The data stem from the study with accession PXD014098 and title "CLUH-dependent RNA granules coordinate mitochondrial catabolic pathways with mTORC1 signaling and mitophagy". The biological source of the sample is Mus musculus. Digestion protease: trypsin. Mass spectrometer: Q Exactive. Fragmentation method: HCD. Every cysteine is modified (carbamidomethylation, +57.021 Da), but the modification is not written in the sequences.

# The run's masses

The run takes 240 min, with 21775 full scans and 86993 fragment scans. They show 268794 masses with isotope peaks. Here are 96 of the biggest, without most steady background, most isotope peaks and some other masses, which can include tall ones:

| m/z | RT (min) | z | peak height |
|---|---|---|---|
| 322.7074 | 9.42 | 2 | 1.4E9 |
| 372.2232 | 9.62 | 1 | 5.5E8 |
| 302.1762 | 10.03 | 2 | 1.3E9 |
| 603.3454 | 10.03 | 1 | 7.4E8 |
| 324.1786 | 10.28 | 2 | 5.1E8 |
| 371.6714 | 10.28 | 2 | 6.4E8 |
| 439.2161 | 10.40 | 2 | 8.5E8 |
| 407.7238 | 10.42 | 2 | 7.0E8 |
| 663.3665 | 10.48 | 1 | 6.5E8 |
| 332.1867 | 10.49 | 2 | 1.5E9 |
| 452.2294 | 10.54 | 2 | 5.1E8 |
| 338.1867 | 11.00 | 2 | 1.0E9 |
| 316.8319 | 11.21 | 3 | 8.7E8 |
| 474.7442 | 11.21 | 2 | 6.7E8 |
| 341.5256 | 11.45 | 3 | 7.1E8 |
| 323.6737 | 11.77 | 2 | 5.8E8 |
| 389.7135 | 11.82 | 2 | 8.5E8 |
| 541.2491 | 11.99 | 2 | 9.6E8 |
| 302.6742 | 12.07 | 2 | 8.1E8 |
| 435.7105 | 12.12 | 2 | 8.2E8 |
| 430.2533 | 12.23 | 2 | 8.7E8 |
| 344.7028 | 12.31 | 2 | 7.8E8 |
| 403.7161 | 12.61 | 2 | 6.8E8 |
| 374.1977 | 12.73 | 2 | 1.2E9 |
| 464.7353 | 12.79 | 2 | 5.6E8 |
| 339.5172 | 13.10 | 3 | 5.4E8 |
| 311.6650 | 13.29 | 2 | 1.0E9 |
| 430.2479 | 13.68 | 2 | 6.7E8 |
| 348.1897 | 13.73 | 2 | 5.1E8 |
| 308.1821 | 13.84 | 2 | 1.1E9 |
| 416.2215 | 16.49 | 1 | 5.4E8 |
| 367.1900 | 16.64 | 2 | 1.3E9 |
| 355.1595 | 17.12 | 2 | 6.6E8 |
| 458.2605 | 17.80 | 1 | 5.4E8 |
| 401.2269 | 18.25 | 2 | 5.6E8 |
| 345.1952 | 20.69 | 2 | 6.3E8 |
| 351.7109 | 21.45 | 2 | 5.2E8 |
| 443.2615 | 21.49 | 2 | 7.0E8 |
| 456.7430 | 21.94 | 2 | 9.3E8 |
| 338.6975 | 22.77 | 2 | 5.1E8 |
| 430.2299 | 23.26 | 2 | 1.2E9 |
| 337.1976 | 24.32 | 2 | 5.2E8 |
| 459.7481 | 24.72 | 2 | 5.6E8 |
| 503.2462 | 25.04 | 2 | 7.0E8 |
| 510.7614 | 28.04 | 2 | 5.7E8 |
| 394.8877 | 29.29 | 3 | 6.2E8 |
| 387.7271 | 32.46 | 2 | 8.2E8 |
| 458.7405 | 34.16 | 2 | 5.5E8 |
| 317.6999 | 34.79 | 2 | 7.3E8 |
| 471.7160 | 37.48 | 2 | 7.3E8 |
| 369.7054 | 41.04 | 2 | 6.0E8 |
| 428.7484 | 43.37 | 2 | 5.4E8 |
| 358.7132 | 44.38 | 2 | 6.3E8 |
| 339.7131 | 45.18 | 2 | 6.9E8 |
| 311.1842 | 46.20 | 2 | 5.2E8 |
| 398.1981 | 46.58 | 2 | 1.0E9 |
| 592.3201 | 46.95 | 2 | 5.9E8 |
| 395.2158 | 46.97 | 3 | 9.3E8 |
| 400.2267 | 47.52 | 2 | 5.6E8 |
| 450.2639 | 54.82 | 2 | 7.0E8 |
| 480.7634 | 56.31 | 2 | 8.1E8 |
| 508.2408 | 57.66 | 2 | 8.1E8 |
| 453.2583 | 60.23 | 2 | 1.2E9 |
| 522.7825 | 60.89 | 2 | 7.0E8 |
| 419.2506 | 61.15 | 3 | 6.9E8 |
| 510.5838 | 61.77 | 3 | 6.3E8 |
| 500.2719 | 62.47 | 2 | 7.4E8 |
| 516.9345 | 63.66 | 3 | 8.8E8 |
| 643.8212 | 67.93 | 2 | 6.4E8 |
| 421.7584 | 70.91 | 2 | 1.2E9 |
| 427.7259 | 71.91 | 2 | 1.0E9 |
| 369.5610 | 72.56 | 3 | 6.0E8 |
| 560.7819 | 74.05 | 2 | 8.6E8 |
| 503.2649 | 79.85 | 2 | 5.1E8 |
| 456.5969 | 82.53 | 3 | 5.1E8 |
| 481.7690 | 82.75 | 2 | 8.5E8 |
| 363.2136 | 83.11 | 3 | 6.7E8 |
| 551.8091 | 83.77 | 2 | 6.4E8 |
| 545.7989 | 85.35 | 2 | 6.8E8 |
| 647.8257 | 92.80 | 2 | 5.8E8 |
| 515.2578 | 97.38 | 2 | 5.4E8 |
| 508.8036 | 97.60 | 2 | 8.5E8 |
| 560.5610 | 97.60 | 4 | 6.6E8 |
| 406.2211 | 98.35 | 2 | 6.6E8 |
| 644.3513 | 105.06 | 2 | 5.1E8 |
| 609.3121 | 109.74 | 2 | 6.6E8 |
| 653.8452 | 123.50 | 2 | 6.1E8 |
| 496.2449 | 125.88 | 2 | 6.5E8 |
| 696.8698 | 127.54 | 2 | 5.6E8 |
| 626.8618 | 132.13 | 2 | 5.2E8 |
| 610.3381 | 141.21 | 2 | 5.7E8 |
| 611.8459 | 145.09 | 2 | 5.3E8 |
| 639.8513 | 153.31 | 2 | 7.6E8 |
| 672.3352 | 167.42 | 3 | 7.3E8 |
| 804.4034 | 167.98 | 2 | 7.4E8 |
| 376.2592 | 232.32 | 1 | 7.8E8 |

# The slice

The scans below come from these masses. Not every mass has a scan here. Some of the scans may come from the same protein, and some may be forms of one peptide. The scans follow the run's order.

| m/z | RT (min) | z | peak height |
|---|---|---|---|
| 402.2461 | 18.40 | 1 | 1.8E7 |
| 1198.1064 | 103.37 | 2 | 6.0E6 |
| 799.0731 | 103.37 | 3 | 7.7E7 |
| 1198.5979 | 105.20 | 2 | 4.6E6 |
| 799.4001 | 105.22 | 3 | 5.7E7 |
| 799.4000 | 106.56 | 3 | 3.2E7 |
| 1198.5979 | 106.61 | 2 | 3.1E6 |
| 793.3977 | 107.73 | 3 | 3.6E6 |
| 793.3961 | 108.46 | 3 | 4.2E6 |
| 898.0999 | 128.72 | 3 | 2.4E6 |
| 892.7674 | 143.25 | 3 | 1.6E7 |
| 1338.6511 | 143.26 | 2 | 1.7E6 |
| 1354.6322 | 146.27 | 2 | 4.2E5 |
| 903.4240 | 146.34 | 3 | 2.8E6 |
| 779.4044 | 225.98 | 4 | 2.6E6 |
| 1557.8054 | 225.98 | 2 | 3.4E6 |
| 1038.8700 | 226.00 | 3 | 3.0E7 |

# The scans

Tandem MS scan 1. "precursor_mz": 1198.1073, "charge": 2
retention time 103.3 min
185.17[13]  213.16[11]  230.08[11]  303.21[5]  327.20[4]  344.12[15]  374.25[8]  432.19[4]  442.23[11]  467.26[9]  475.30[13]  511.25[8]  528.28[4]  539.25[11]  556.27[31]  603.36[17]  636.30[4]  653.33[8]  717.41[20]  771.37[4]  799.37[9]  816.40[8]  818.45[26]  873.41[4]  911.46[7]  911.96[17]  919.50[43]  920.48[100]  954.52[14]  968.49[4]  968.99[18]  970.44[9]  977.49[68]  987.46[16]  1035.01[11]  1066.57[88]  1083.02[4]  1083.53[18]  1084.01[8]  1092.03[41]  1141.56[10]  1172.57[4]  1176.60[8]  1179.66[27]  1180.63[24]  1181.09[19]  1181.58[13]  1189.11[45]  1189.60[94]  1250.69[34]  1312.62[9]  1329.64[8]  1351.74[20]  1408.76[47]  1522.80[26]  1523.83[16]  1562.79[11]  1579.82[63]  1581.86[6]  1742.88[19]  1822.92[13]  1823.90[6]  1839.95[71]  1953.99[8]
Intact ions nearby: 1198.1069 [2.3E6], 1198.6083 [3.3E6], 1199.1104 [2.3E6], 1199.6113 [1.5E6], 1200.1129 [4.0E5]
Candidate peptides:
- IVNDNPYGNGTAIFTTNGATARK [0.99]
Peak annotations: y2 (303.21); y3 (374.25); y4 (475.30); y6 (603.36); y7 (717.41); y8 (818.45); y9 (919.50); y10 (1066.57); y11 (1179.66); y12 (1250.69); y13 (1351.74); y14 (1408.76); y15 (1522.80); y16 (1579.82); y17 (1742.88); y18 (1839.95); y18++ (920.48); y19 (1953.99); y19++ (977.49); y20++ (1035.01); y21++ (1092.03); y22++ (1141.56); b2 (213.16); b3 (327.20); b4 (442.23); b5 (556.27); b6 (653.33); b7 (816.40); b8 (873.41); b9 (987.46); b13 (1329.64); y16-NH3 (1562.79); y18-NH3 (1822.92); y18-H2O++ (911.46); y18-NH3++ (911.96); y19-H2O++ (968.49); y19-NH3++ (968.99); y21-H2O++ (1083.02); y21-NH3++ (1083.53); b5-NH3 (539.25); b6-NH3 (636.30); b7-NH3 (799.37); b9-NH3 (970.44); b13-NH3 (1312.62); a2 (185.17); a5 (528.28); prec-H2O++ (1189.11); prec-NH3++ (1189.60); int(ND) (230.08); int(NDN) (344.12); int(NPYG) (432.19)

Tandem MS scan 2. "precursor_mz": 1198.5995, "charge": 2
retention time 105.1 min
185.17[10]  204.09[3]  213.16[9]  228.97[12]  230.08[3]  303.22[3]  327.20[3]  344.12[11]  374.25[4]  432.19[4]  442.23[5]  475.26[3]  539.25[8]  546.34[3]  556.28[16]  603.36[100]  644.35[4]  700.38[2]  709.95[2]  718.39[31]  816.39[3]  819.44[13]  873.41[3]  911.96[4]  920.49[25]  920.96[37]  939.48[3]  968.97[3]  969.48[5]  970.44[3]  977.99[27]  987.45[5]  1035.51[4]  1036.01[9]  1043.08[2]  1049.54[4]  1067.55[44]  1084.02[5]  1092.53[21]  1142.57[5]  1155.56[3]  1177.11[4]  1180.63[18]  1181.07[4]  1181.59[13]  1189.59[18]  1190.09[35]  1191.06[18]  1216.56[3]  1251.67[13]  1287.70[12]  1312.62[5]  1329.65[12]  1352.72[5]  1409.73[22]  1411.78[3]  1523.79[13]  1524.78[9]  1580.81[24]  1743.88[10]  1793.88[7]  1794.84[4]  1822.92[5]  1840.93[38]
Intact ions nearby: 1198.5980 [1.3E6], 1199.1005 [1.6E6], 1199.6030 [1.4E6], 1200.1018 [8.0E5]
Relative to scan 1, this peptide measures about 0.98 Da heavier. Shared peaks include that scan's b5, b7, b8, b9, b13, y2, y3 and y6. Shifted by that mass: that scan's y7 to 718.39, y8 to 819.44, y9 to 920.49, y10 to 1067.55, y11 to 1180.63.
Candidate peptides:
- IVNDNPYGNGTAIFTTN(+0.98)GATARK [0.99]
Peak annotations: y2 (303.22); y3 (374.25); y5 (546.34); y6 (603.36); y7 (718.39); y8 (819.44); y9 (920.49); y10 (1067.55); y11 (1180.63); y12 (1251.67); y13 (1352.72); y14 (1409.73); y15 (1523.79); y16 (1580.81); y17 (1743.88); y18 (1840.93); y18++ (920.96); y19++ (977.99); y20++ (1035.51); y21++ (1092.53); b2 (213.16); b3 (327.20); b4 (442.23); b5 (556.28); b7 (816.39); b8 (873.41); b9 (987.45); b12 (1216.56); b13 (1329.65); y7-H2O (700.38); y10-H2O (1049.54); y18-H2O (1822.92); y18-H2O++ (911.96); y19-H2O++ (968.97); y19-NH3++ (969.48); y21-NH3++ (1084.02); b5-NH3 (539.25); b9-NH3 (970.44); b13-NH3 (1312.62); a2 (185.17); prec-H2O++ (1189.59); prec-NH3++ (1190.09); int(ND) (230.08); int(NDN) (344.12); int(NPYG) (432.19); y20++ iso1 (1036.01)

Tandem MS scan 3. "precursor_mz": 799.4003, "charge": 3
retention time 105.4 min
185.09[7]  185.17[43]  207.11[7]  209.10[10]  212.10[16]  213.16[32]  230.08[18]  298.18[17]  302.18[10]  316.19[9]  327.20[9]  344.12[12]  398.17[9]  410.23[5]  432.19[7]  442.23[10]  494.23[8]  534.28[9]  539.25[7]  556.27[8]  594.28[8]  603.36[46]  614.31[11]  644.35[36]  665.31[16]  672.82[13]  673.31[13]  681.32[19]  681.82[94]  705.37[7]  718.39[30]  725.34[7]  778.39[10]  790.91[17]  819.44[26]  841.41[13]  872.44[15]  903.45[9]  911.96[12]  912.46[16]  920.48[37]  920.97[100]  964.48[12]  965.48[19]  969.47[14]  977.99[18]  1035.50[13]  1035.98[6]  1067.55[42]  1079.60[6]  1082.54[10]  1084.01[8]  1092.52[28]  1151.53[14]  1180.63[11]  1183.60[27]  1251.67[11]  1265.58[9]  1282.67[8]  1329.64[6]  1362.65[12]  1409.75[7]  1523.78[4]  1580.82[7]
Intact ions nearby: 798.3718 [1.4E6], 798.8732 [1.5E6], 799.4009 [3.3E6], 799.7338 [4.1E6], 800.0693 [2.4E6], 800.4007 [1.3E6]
Same neutral mass as scan 2, in a different charge state and at about the same time. Shared peaks include that scan's y12, y14, y15, y16, y18++, y19++, y20++ and y21++.
Candidate peptides:
- IVNDNPYGNGTAIFTTN(+0.98)GATARK [0.99]
Peak annotations: y6 (603.36); y6++ (302.18); y7 (718.39); y8 (819.44); y8++ (410.23); y9 (920.48); y10 (1067.55); y10++ (534.28); y11 (1180.63); y12 (1251.67); y14 (1409.75); y14++ (705.37); y15 (1523.78); y16 (1580.82); y16++ (790.91); y17++ (872.44); y18++ (920.97); y19++ (977.99); y20++ (1035.50); y21++ (1092.52); b2 (213.16); b3 (327.20); b4 (442.23); b5 (556.27); b13 (1329.64); y9-NH3 (903.45); y18-H2O++ (911.96); y18-NH3++ (912.46); y19-NH3++ (969.47); y21-NH3++ (1084.01); b5-NH3 (539.25); a2 (185.17); int(NP) (212.10); int(ND) (230.08); int(NDN) (344.12); int(NPYG) (432.19)

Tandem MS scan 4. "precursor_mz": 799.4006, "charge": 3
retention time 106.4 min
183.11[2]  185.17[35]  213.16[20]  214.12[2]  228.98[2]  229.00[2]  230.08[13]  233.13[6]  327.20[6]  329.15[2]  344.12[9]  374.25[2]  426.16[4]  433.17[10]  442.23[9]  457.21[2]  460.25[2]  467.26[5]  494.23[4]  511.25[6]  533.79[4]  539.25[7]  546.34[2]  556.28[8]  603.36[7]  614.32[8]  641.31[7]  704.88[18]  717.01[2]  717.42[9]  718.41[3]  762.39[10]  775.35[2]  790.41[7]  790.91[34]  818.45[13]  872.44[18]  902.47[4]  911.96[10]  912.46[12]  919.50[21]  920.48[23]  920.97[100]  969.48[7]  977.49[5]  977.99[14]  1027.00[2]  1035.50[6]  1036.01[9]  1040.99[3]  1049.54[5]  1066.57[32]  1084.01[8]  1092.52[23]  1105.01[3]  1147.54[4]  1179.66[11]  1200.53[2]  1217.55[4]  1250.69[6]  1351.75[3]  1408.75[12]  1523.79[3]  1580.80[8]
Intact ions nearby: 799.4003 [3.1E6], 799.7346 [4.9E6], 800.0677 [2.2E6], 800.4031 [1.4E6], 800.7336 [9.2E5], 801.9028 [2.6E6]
Same precursor as scan 3. A modification may sit on another residue here, which would move the fragments between the two sites. The peaks in common include that scan's y15, y16, y16++, y17++, y18++, y19++, y20++ and y21++.
Candidate peptides:
- IVNDNPYGN(+0.98)GTAIFTTNGATARK [0.99]
Peak annotations: y3 (374.25); y5 (546.34); y6 (603.36); y8 (818.45); y9 (919.50); y9++ (460.25); y10 (1066.57); y10++ (533.79); y11 (1179.66); y12 (1250.69); y13 (1351.75); y14 (1408.75); y14++ (704.88); y15 (1523.79); y15++ (762.39); y16 (1580.80); y16++ (790.91); y17++ (872.44); y18++ (920.97); y19++ (977.99); y20++ (1035.50); y21++ (1092.52); b2 (213.16); b3 (327.20); b4 (442.23); b5 (556.28); b12 (1217.55); y9-NH3 (902.47); y10-NH3 (1049.54); y18-H2O++ (911.96); y19-NH3++ (969.48); y21-NH3++ (1084.01); b5-NH3 (539.25); b12-NH3 (1200.53); a2 (185.17); int(VN) (214.12); int(ND) (230.08); int(VND) (329.15); int(NDN) (344.12); int(PYGN(+0.98)) (433.17); y18-H2O++ iso1 (912.46)

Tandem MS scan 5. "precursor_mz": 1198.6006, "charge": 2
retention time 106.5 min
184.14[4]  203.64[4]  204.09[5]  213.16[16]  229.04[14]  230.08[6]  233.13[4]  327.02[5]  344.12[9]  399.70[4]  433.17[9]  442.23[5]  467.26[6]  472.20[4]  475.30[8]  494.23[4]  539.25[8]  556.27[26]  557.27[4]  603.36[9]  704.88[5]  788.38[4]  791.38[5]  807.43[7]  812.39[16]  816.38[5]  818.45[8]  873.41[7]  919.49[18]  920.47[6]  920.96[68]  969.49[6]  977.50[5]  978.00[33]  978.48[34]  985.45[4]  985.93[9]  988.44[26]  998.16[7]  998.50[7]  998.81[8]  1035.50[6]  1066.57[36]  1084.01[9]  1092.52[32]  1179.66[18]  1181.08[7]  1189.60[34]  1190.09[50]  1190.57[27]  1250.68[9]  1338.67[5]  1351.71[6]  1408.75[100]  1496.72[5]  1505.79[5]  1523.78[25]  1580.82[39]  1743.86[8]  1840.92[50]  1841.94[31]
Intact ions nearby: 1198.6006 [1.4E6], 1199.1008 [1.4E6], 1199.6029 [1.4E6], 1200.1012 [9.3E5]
Same precursor as scan 2. A modification may sit on another residue here, which would move the fragments between the two sites. Recurring here: scan 2's y15, y16, y17, y18, y18++, y19++, y20++ and y21++.
Candidate peptides:
- IVNDNPYGN(+0.98)GTAIFTTNGATARK [0.99]
Peak annotations: y4 (475.30); y6 (603.36); y8 (818.45); y9 (919.49); y10 (1066.57); y11 (1179.66); y12 (1250.68); y14 (1408.75); y14++ (704.88); y15 (1523.78); y16 (1580.82); y17 (1743.86); y18 (1840.92); y18++ (920.96); y19++ (978.00); y20++ (1035.50); y21++ (1092.52); b2 (213.16); b4 (442.23); b5 (556.27); b7 (816.38); b8 (873.41); b9 (988.44); y15-H2O (1505.79); y19-NH3++ (969.49); y21-NH3++ (1084.01); b5-NH3 (539.25); prec-H2O++ (1189.60); prec-NH3++ (1190.09); int(ND) (230.08); int(NDN) (344.12); int(PYGN(+0.98)) (433.17)

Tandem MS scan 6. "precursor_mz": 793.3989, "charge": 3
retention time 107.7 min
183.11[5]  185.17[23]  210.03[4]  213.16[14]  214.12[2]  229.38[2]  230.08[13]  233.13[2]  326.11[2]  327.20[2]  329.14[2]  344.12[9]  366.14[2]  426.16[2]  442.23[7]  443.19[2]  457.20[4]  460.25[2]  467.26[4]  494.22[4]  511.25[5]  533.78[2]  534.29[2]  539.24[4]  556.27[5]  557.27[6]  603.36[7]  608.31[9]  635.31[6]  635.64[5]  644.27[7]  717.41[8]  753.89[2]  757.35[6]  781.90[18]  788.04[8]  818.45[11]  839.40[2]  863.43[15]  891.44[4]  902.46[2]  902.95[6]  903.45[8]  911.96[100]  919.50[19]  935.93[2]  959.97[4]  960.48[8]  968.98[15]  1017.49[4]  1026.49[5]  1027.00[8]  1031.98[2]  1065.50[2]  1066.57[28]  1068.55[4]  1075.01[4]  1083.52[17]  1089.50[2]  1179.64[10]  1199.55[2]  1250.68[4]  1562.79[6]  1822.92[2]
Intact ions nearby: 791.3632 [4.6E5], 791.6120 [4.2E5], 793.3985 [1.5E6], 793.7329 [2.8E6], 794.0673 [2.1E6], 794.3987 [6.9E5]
Relative to scan 1, the neutral mass is about 17.03 Da lighter. Recurring here: scan 1's b5, y6, y7, y8, y9, y10, y11 and y12. Shifted by that mass, divided by the ion's charge: scan 1's y16 to 1562.79, y18 to 1822.92, y18++ to 911.96, y19++ to 968.98, y20++ to 1026.49.
Candidate peptides:
- IVNDNPYGN(-17.03)GTAIFTTNGATARK [0.70]
Peak annotations: y6 (603.36); y7 (717.41); y8 (818.45); y9 (919.50); y9++ (460.25); y10 (1066.57); y10++ (533.78); y11 (1179.64); y12 (1250.68); y16 (1562.79); y16++ (781.90); y17++ (863.43); y18 (1822.92); y18++ (911.96); y19++ (968.98); y20++ (1026.49); y21++ (1083.52); b2 (213.16); b3 (327.20); b4 (442.23); b5 (556.27); y9-NH3 (902.46); y18-H2O++ (902.95); y18-NH3++ (903.45); y19-H2O++ (959.97); y19-NH3++ (960.48); y20-H2O++ (1017.49); y21-NH3++ (1075.01); b5-NH3 (539.24); b6-H2O (635.31); a2 (185.17); int(VN) (214.12); int(ND) (230.08); int(VND) (329.14); int(NDN) (344.12); int(VNDN) (443.19); y10++ iso1 (534.29); y20++ iso1 (1027.00)

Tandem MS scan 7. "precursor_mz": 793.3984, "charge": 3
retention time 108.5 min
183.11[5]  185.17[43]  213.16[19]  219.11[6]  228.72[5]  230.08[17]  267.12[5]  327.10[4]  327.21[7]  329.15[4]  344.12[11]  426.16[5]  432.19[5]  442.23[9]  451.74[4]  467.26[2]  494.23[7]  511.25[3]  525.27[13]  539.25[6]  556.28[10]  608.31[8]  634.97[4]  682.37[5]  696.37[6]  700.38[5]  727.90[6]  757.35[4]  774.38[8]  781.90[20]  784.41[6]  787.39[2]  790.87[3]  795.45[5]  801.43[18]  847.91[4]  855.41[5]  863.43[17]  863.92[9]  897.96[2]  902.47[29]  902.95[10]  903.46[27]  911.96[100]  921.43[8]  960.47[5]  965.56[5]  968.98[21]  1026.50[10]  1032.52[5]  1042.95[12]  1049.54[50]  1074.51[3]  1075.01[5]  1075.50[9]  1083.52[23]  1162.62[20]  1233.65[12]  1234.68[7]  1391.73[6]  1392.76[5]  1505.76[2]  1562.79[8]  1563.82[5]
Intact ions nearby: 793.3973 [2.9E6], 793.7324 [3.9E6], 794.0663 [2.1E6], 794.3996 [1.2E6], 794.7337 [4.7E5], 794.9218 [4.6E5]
Relative to scan 1, the neutral mass is about 17.03 Da lighter. Recurring here: that scan's b2, b3, b4 and b5. Shifted by that mass: that scan's y7 to 700.38, y8 to 801.43, y9 to 902.47, y10 to 1049.54, y11 to 1162.62.
Candidate peptides:
- IVNDNPYGNGTAIFTTN(-17.03)GATARK [0.65]
Peak annotations: y7 (700.38); y8 (801.43); y9 (902.47); y9++ (451.74); y10 (1049.54); y10++ (525.27); y11 (1162.62); y12 (1233.65); y14 (1391.73); y14++ (696.37); y15 (1505.76); y16 (1562.79); y16++ (781.90); y17++ (863.43); y18++ (911.96); y19++ (968.98); y20++ (1026.50); y21++ (1083.52); b2 (213.16); b3 (327.21); b4 (442.23); b5 (556.28); y7-H2O (682.37); y8-NH3 (784.41); y10-NH3 (1032.52); y18-H2O++ (902.95); y19-NH3++ (960.47); y21-H2O++ (1074.51); y21-NH3++ (1075.01); b5-NH3 (539.25); b8-H2O (855.41); a2 (185.17); prec-H2O+++ (787.39); int(ND) (230.08); int(VND) (329.15); int(NDN) (344.12); int(NPYG) (432.19)

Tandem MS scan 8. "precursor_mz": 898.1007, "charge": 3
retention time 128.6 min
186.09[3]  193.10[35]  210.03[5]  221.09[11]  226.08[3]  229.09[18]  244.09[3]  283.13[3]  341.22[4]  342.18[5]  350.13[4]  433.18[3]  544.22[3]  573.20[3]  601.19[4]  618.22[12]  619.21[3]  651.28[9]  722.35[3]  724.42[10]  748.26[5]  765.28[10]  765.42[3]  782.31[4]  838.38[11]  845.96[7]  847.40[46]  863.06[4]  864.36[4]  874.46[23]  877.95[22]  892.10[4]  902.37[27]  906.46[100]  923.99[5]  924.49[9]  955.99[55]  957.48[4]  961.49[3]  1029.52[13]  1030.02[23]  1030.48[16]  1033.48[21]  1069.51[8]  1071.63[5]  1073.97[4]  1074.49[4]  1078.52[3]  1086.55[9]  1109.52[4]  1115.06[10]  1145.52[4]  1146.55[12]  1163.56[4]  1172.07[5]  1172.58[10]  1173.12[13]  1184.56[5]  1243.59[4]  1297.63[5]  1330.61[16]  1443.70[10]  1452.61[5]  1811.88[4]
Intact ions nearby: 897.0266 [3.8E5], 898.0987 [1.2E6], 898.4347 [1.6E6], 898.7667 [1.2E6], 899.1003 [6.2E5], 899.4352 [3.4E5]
Candidate peptides:
- GYENGNFVGPTIISNVKPSM(+15.99)TCYK [0.99]
Peak annotations: y7 (902.37); y8 (1030.48); y10 (1243.59); y11 (1330.61); y12 (1443.70); y12++ (722.35); y15++ (877.95); y16 (1811.88); y16++ (906.46); y17++ (955.99); y18++ (1029.52); y19++ (1086.55); y20++ (1115.06); y21++ (1172.07); b2 (221.09); b3 (350.13); b7 (782.31); y7-CH4SO (838.38); y16-CH4SO++ (874.46); y17-CH4SO++ (923.99); y21-NH3++ (1163.56); b6-NH3 (618.22); b7-NH3 (765.28); b8-NH3 (864.36); a2 (193.10); prec-H2O+++ (892.10); int(EN-H2O) (226.08); int(EN) (244.09); int(NGNF) (433.18); y17-CH4SO++ iso1 (924.49); y18++ iso1 (1030.02); y21++ iso1 (1172.58)

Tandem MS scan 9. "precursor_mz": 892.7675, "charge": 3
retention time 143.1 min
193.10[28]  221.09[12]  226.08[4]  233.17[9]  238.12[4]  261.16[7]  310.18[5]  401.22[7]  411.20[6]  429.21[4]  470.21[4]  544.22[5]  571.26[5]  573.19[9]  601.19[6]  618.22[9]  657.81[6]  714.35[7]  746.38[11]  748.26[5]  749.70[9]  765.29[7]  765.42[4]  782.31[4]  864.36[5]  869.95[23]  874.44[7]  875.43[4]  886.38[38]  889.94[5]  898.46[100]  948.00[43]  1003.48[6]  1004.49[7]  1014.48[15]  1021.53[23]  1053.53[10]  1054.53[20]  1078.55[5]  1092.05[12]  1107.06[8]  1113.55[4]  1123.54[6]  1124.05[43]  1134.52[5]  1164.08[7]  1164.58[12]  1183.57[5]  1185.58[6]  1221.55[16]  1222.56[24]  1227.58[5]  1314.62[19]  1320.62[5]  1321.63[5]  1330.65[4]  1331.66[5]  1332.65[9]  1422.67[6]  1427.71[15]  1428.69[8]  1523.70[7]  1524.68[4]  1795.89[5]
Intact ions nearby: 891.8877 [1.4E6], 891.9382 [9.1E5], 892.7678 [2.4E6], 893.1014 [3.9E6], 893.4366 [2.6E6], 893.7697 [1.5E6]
Relative to scan 8, this peptide measures about 16.00 Da lighter. Shared peaks include scan 8's b2 and b7. Moved by the same mass: scan 8's y7 to 886.38, y8 to 1014.48, y10 to 1227.58, y11 to 1314.62, y12 to 1427.71.
Candidate peptides:
- GYENGNFVGPTIISNVKPSMTCYK [0.99]
Peak annotations: y2 (310.18); y3 (470.21); y4 (571.26); y7 (886.38); y8 (1014.48); y9 (1113.55); y10 (1227.58); y11 (1314.62); y11++ (657.81); y12 (1427.71); y12++ (714.35); y15++ (869.95); y16 (1795.89); y16++ (898.46); y17++ (948.00); y18++ (1021.53); y19++ (1078.55); y20++ (1107.06); y21++ (1164.08); b2 (221.09); b7 (782.31); b20++ (1053.53); y16-NH3++ (889.94); b6-NH3 (618.22); b7-NH3 (765.29); b8-NH3 (864.36); a2 (193.10); int(FVGP) (401.22); y21++ iso1 (1164.58)

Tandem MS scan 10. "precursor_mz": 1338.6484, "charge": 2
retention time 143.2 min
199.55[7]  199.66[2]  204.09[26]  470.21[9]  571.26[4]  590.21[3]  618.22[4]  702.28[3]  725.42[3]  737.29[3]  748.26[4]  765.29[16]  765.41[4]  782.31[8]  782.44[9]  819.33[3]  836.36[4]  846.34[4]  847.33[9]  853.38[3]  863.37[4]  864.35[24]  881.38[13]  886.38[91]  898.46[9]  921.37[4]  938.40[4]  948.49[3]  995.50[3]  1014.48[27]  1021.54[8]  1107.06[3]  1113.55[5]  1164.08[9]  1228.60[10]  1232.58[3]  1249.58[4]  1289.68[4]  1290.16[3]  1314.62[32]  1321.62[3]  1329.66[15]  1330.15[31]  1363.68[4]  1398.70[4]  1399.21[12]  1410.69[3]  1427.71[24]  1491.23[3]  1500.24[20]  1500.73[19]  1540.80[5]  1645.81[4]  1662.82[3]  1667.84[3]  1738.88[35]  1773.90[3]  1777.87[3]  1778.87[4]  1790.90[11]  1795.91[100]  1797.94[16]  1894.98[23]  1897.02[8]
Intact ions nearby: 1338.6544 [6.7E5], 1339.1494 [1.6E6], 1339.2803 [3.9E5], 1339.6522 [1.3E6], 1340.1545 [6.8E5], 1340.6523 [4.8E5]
The same neutral mass as scan 9, at another charge and at about the same time. Recurring here: that scan's y9, y11, y12, y16, y16++, y18++, y20++ and y21++.
Candidate peptides:
- GYENGNFVGPTIISNVKPSMTCYK [0.99]
Peak annotations: y3 (470.21); y4 (571.26); y5 (702.28); y7 (886.38); y8 (1014.48); y9 (1113.55); y11 (1314.62); y12 (1427.71); y13 (1540.80); y15 (1738.88); y16 (1795.91); y16++ (898.46); y17 (1894.98); y18++ (1021.54); y20++ (1107.06); y21++ (1164.08); y22++ (1228.60); b7 (782.31); b8 (881.38); b9 (938.40); b12 (1249.58); b16 (1662.82); b17 (1790.90); y12-NH3 (1410.69); y16-H2O (1777.87); y16-NH3 (1778.87); b6-NH3 (618.22); b7-NH3 (765.29); b8-H2O (863.37); b8-NH3 (864.35); b9-NH3 (921.37); b12-NH3 (1232.58); b16-NH3 (1645.81); b17-NH3 (1773.90); prec-H2O++ (1329.66); prec-NH3++ (1330.15)

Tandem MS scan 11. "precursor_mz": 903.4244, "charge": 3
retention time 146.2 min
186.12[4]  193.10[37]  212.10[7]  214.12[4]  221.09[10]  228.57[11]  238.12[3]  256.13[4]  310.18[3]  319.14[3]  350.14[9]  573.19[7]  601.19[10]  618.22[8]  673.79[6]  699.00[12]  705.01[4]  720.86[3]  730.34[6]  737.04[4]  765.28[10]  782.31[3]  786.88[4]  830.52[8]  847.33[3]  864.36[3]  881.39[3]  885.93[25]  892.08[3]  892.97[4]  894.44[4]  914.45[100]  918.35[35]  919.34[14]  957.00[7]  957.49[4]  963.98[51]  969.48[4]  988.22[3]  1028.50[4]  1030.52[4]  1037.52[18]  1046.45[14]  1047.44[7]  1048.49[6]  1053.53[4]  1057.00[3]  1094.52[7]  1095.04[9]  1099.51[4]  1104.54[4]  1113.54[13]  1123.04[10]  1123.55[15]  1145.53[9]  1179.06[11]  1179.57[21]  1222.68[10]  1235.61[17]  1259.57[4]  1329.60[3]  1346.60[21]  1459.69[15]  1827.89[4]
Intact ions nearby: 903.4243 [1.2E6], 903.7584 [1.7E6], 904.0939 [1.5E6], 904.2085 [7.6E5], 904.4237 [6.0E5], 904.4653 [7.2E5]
Against scan 10, this peptide measures about 31.97 Da heavier. The peaks in common include that scan's b7. Shifted by that mass: scan 10's y7 to 918.35, y8 to 1046.45, y9 to 1145.53, y11 to 1346.60, y12 to 1459.69.
Candidate peptides:
- GYENGNFVGPTIISNVKPSM(+31.99)TCYK [0.85]
Peak annotations: y2 (310.18); y7 (918.35); y8 (1046.45); y9 (1145.53); y10 (1259.57); y11 (1346.60); y11++ (673.79); y12 (1459.69); y12++ (730.34); y13++ (786.88); y15++ (885.93); y16 (1827.89); y16++ (914.45); y17++ (963.98); y18++ (1037.52); y19++ (1094.52); y20++ (1123.04); b2 (221.09); b3 (350.14); b7 (782.31); y18-H2O++ (1028.50); b6-NH3 (618.22); b7-NH3 (765.28); b8-NH3 (864.36); a2 (193.10); int(NV-CO) (186.12); int(NV) (214.12); int(GPT-H2O) (238.12); int(GPT) (256.13); int(GNF) (319.14); y20++ iso1 (1123.55)

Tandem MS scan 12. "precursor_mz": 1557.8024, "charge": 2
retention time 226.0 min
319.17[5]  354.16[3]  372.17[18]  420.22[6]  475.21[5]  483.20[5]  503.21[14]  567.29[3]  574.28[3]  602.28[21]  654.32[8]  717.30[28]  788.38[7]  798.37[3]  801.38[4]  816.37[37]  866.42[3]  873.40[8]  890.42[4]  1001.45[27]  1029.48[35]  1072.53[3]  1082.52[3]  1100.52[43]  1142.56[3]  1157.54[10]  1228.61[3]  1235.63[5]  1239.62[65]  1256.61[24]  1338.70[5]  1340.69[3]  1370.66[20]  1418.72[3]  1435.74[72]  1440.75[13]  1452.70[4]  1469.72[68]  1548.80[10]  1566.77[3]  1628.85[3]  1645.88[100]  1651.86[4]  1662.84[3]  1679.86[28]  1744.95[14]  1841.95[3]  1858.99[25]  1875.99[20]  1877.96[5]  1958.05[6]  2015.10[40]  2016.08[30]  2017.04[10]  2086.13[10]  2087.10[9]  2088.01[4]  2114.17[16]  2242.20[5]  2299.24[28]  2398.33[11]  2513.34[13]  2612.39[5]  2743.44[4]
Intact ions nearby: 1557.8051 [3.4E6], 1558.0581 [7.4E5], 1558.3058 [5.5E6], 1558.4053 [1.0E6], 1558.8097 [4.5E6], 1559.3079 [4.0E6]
Candidate peptides:
- YAHMVDVGQVGVNVPIPVPLPMFSFTGSR [0.99]
Peak annotations: y3 (319.17); y4 (420.22); y5 (567.29); y6 (654.32); y7 (801.38); y9 (1029.48); y10 (1142.56); y11 (1239.62); y12 (1338.70); y13 (1435.74); y15 (1645.88); y16 (1744.95); y17 (1858.99); y18 (1958.05); y19 (2015.10); y20 (2114.17); y21 (2242.20); y22 (2299.24); y24 (2513.34); y25 (2612.39); y26 (2743.44); y27++ (1440.75); b3 (372.17); b4 (503.21); b5 (602.28); b6 (717.30); b7 (816.37); b8 (873.40); b9 (1001.45); b10 (1100.52); b11 (1157.54); b12 (1256.61); b13 (1370.66); b14 (1469.72); b15 (1566.77); b16 (1679.86); b18 (1875.99); b20 (2086.13); y13-NH3 (1418.72); y15-NH3 (1628.85); y17-NH3 (1841.95); b3-H2O (354.16); b7-H2O (798.37); b10-H2O (1082.52); b14-NH3 (1452.70); b16-NH3 (1662.84); a4 (475.21); a5 (574.28); a7 (788.38); a10 (1072.53); a12 (1228.61); a16 (1651.86); int(HMVD) (483.20)

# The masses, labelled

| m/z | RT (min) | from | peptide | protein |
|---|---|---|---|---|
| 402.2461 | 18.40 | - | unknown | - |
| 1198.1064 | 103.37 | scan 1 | IVNDNPYGNGTAIFTTNGATARK | Aldh6a1 |
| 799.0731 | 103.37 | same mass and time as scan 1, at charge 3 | IVNDNPYGNGTAIFTTNGATARK | Aldh6a1 |
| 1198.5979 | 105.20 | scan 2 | IVNDNPYGNGTAIFTTN(+0.98)GATARK | Aldh6a1 |
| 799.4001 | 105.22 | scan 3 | IVNDNPYGNGTAIFTTN(+0.98)GATARK | Aldh6a1 |
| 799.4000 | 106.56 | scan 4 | IVNDNPYGN(+0.98)GTAIFTTNGATARK | Aldh6a1 |
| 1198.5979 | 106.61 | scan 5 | IVNDNPYGN(+0.98)GTAIFTTNGATARK | Aldh6a1 |
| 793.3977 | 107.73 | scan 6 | IVNDNPYGN(-17.03)GTAIFTTNGATARK (uncertain) | Aldh6a1, if the peptide is right |
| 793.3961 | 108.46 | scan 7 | IVNDNPYGNGTAIFTTN(-17.03)GATARK (uncertain) | Aldh6a1, if the peptide is right |
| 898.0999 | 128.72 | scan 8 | GYENGNFVGPTIISNVKPSM(+15.99)TCYK | Aldh6a1 |
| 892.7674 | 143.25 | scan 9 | GYENGNFVGPTIISNVKPSMTCYK | Aldh6a1 |
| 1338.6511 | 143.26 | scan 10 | GYENGNFVGPTIISNVKPSMTCYK | Aldh6a1 |
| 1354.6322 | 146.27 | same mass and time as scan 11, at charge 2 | GYENGNFVGPTIISNVKPSM(+31.99)TCYK | Aldh6a1 |
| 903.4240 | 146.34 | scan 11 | GYENGNFVGPTIISNVKPSM(+31.99)TCYK | Aldh6a1 |
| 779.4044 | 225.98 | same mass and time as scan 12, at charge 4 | YAHMVDVGQVGVNVPIPVPLPMFSFTGSR | Aldh6a1 |
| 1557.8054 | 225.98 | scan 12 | YAHMVDVGQVGVNVPIPVPLPMFSFTGSR | Aldh6a1 |
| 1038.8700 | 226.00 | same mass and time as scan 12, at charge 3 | YAHMVDVGQVGVNVPIPVPLPMFSFTGSR | Aldh6a1 |

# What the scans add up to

- Scans 1, 2, 3, 4, 5, 8, 9, 10, 11 and 12: 3 peptides of Methylmalonate-semialdehyde/malonate-semialdehyde dehydrogenase [acylating], mitochondrial (Aldh6a1, Q9EQ20). These scans cover residues 392-415 and 437-488 of its 535 residues. Scans 6 and 7 may belong here too.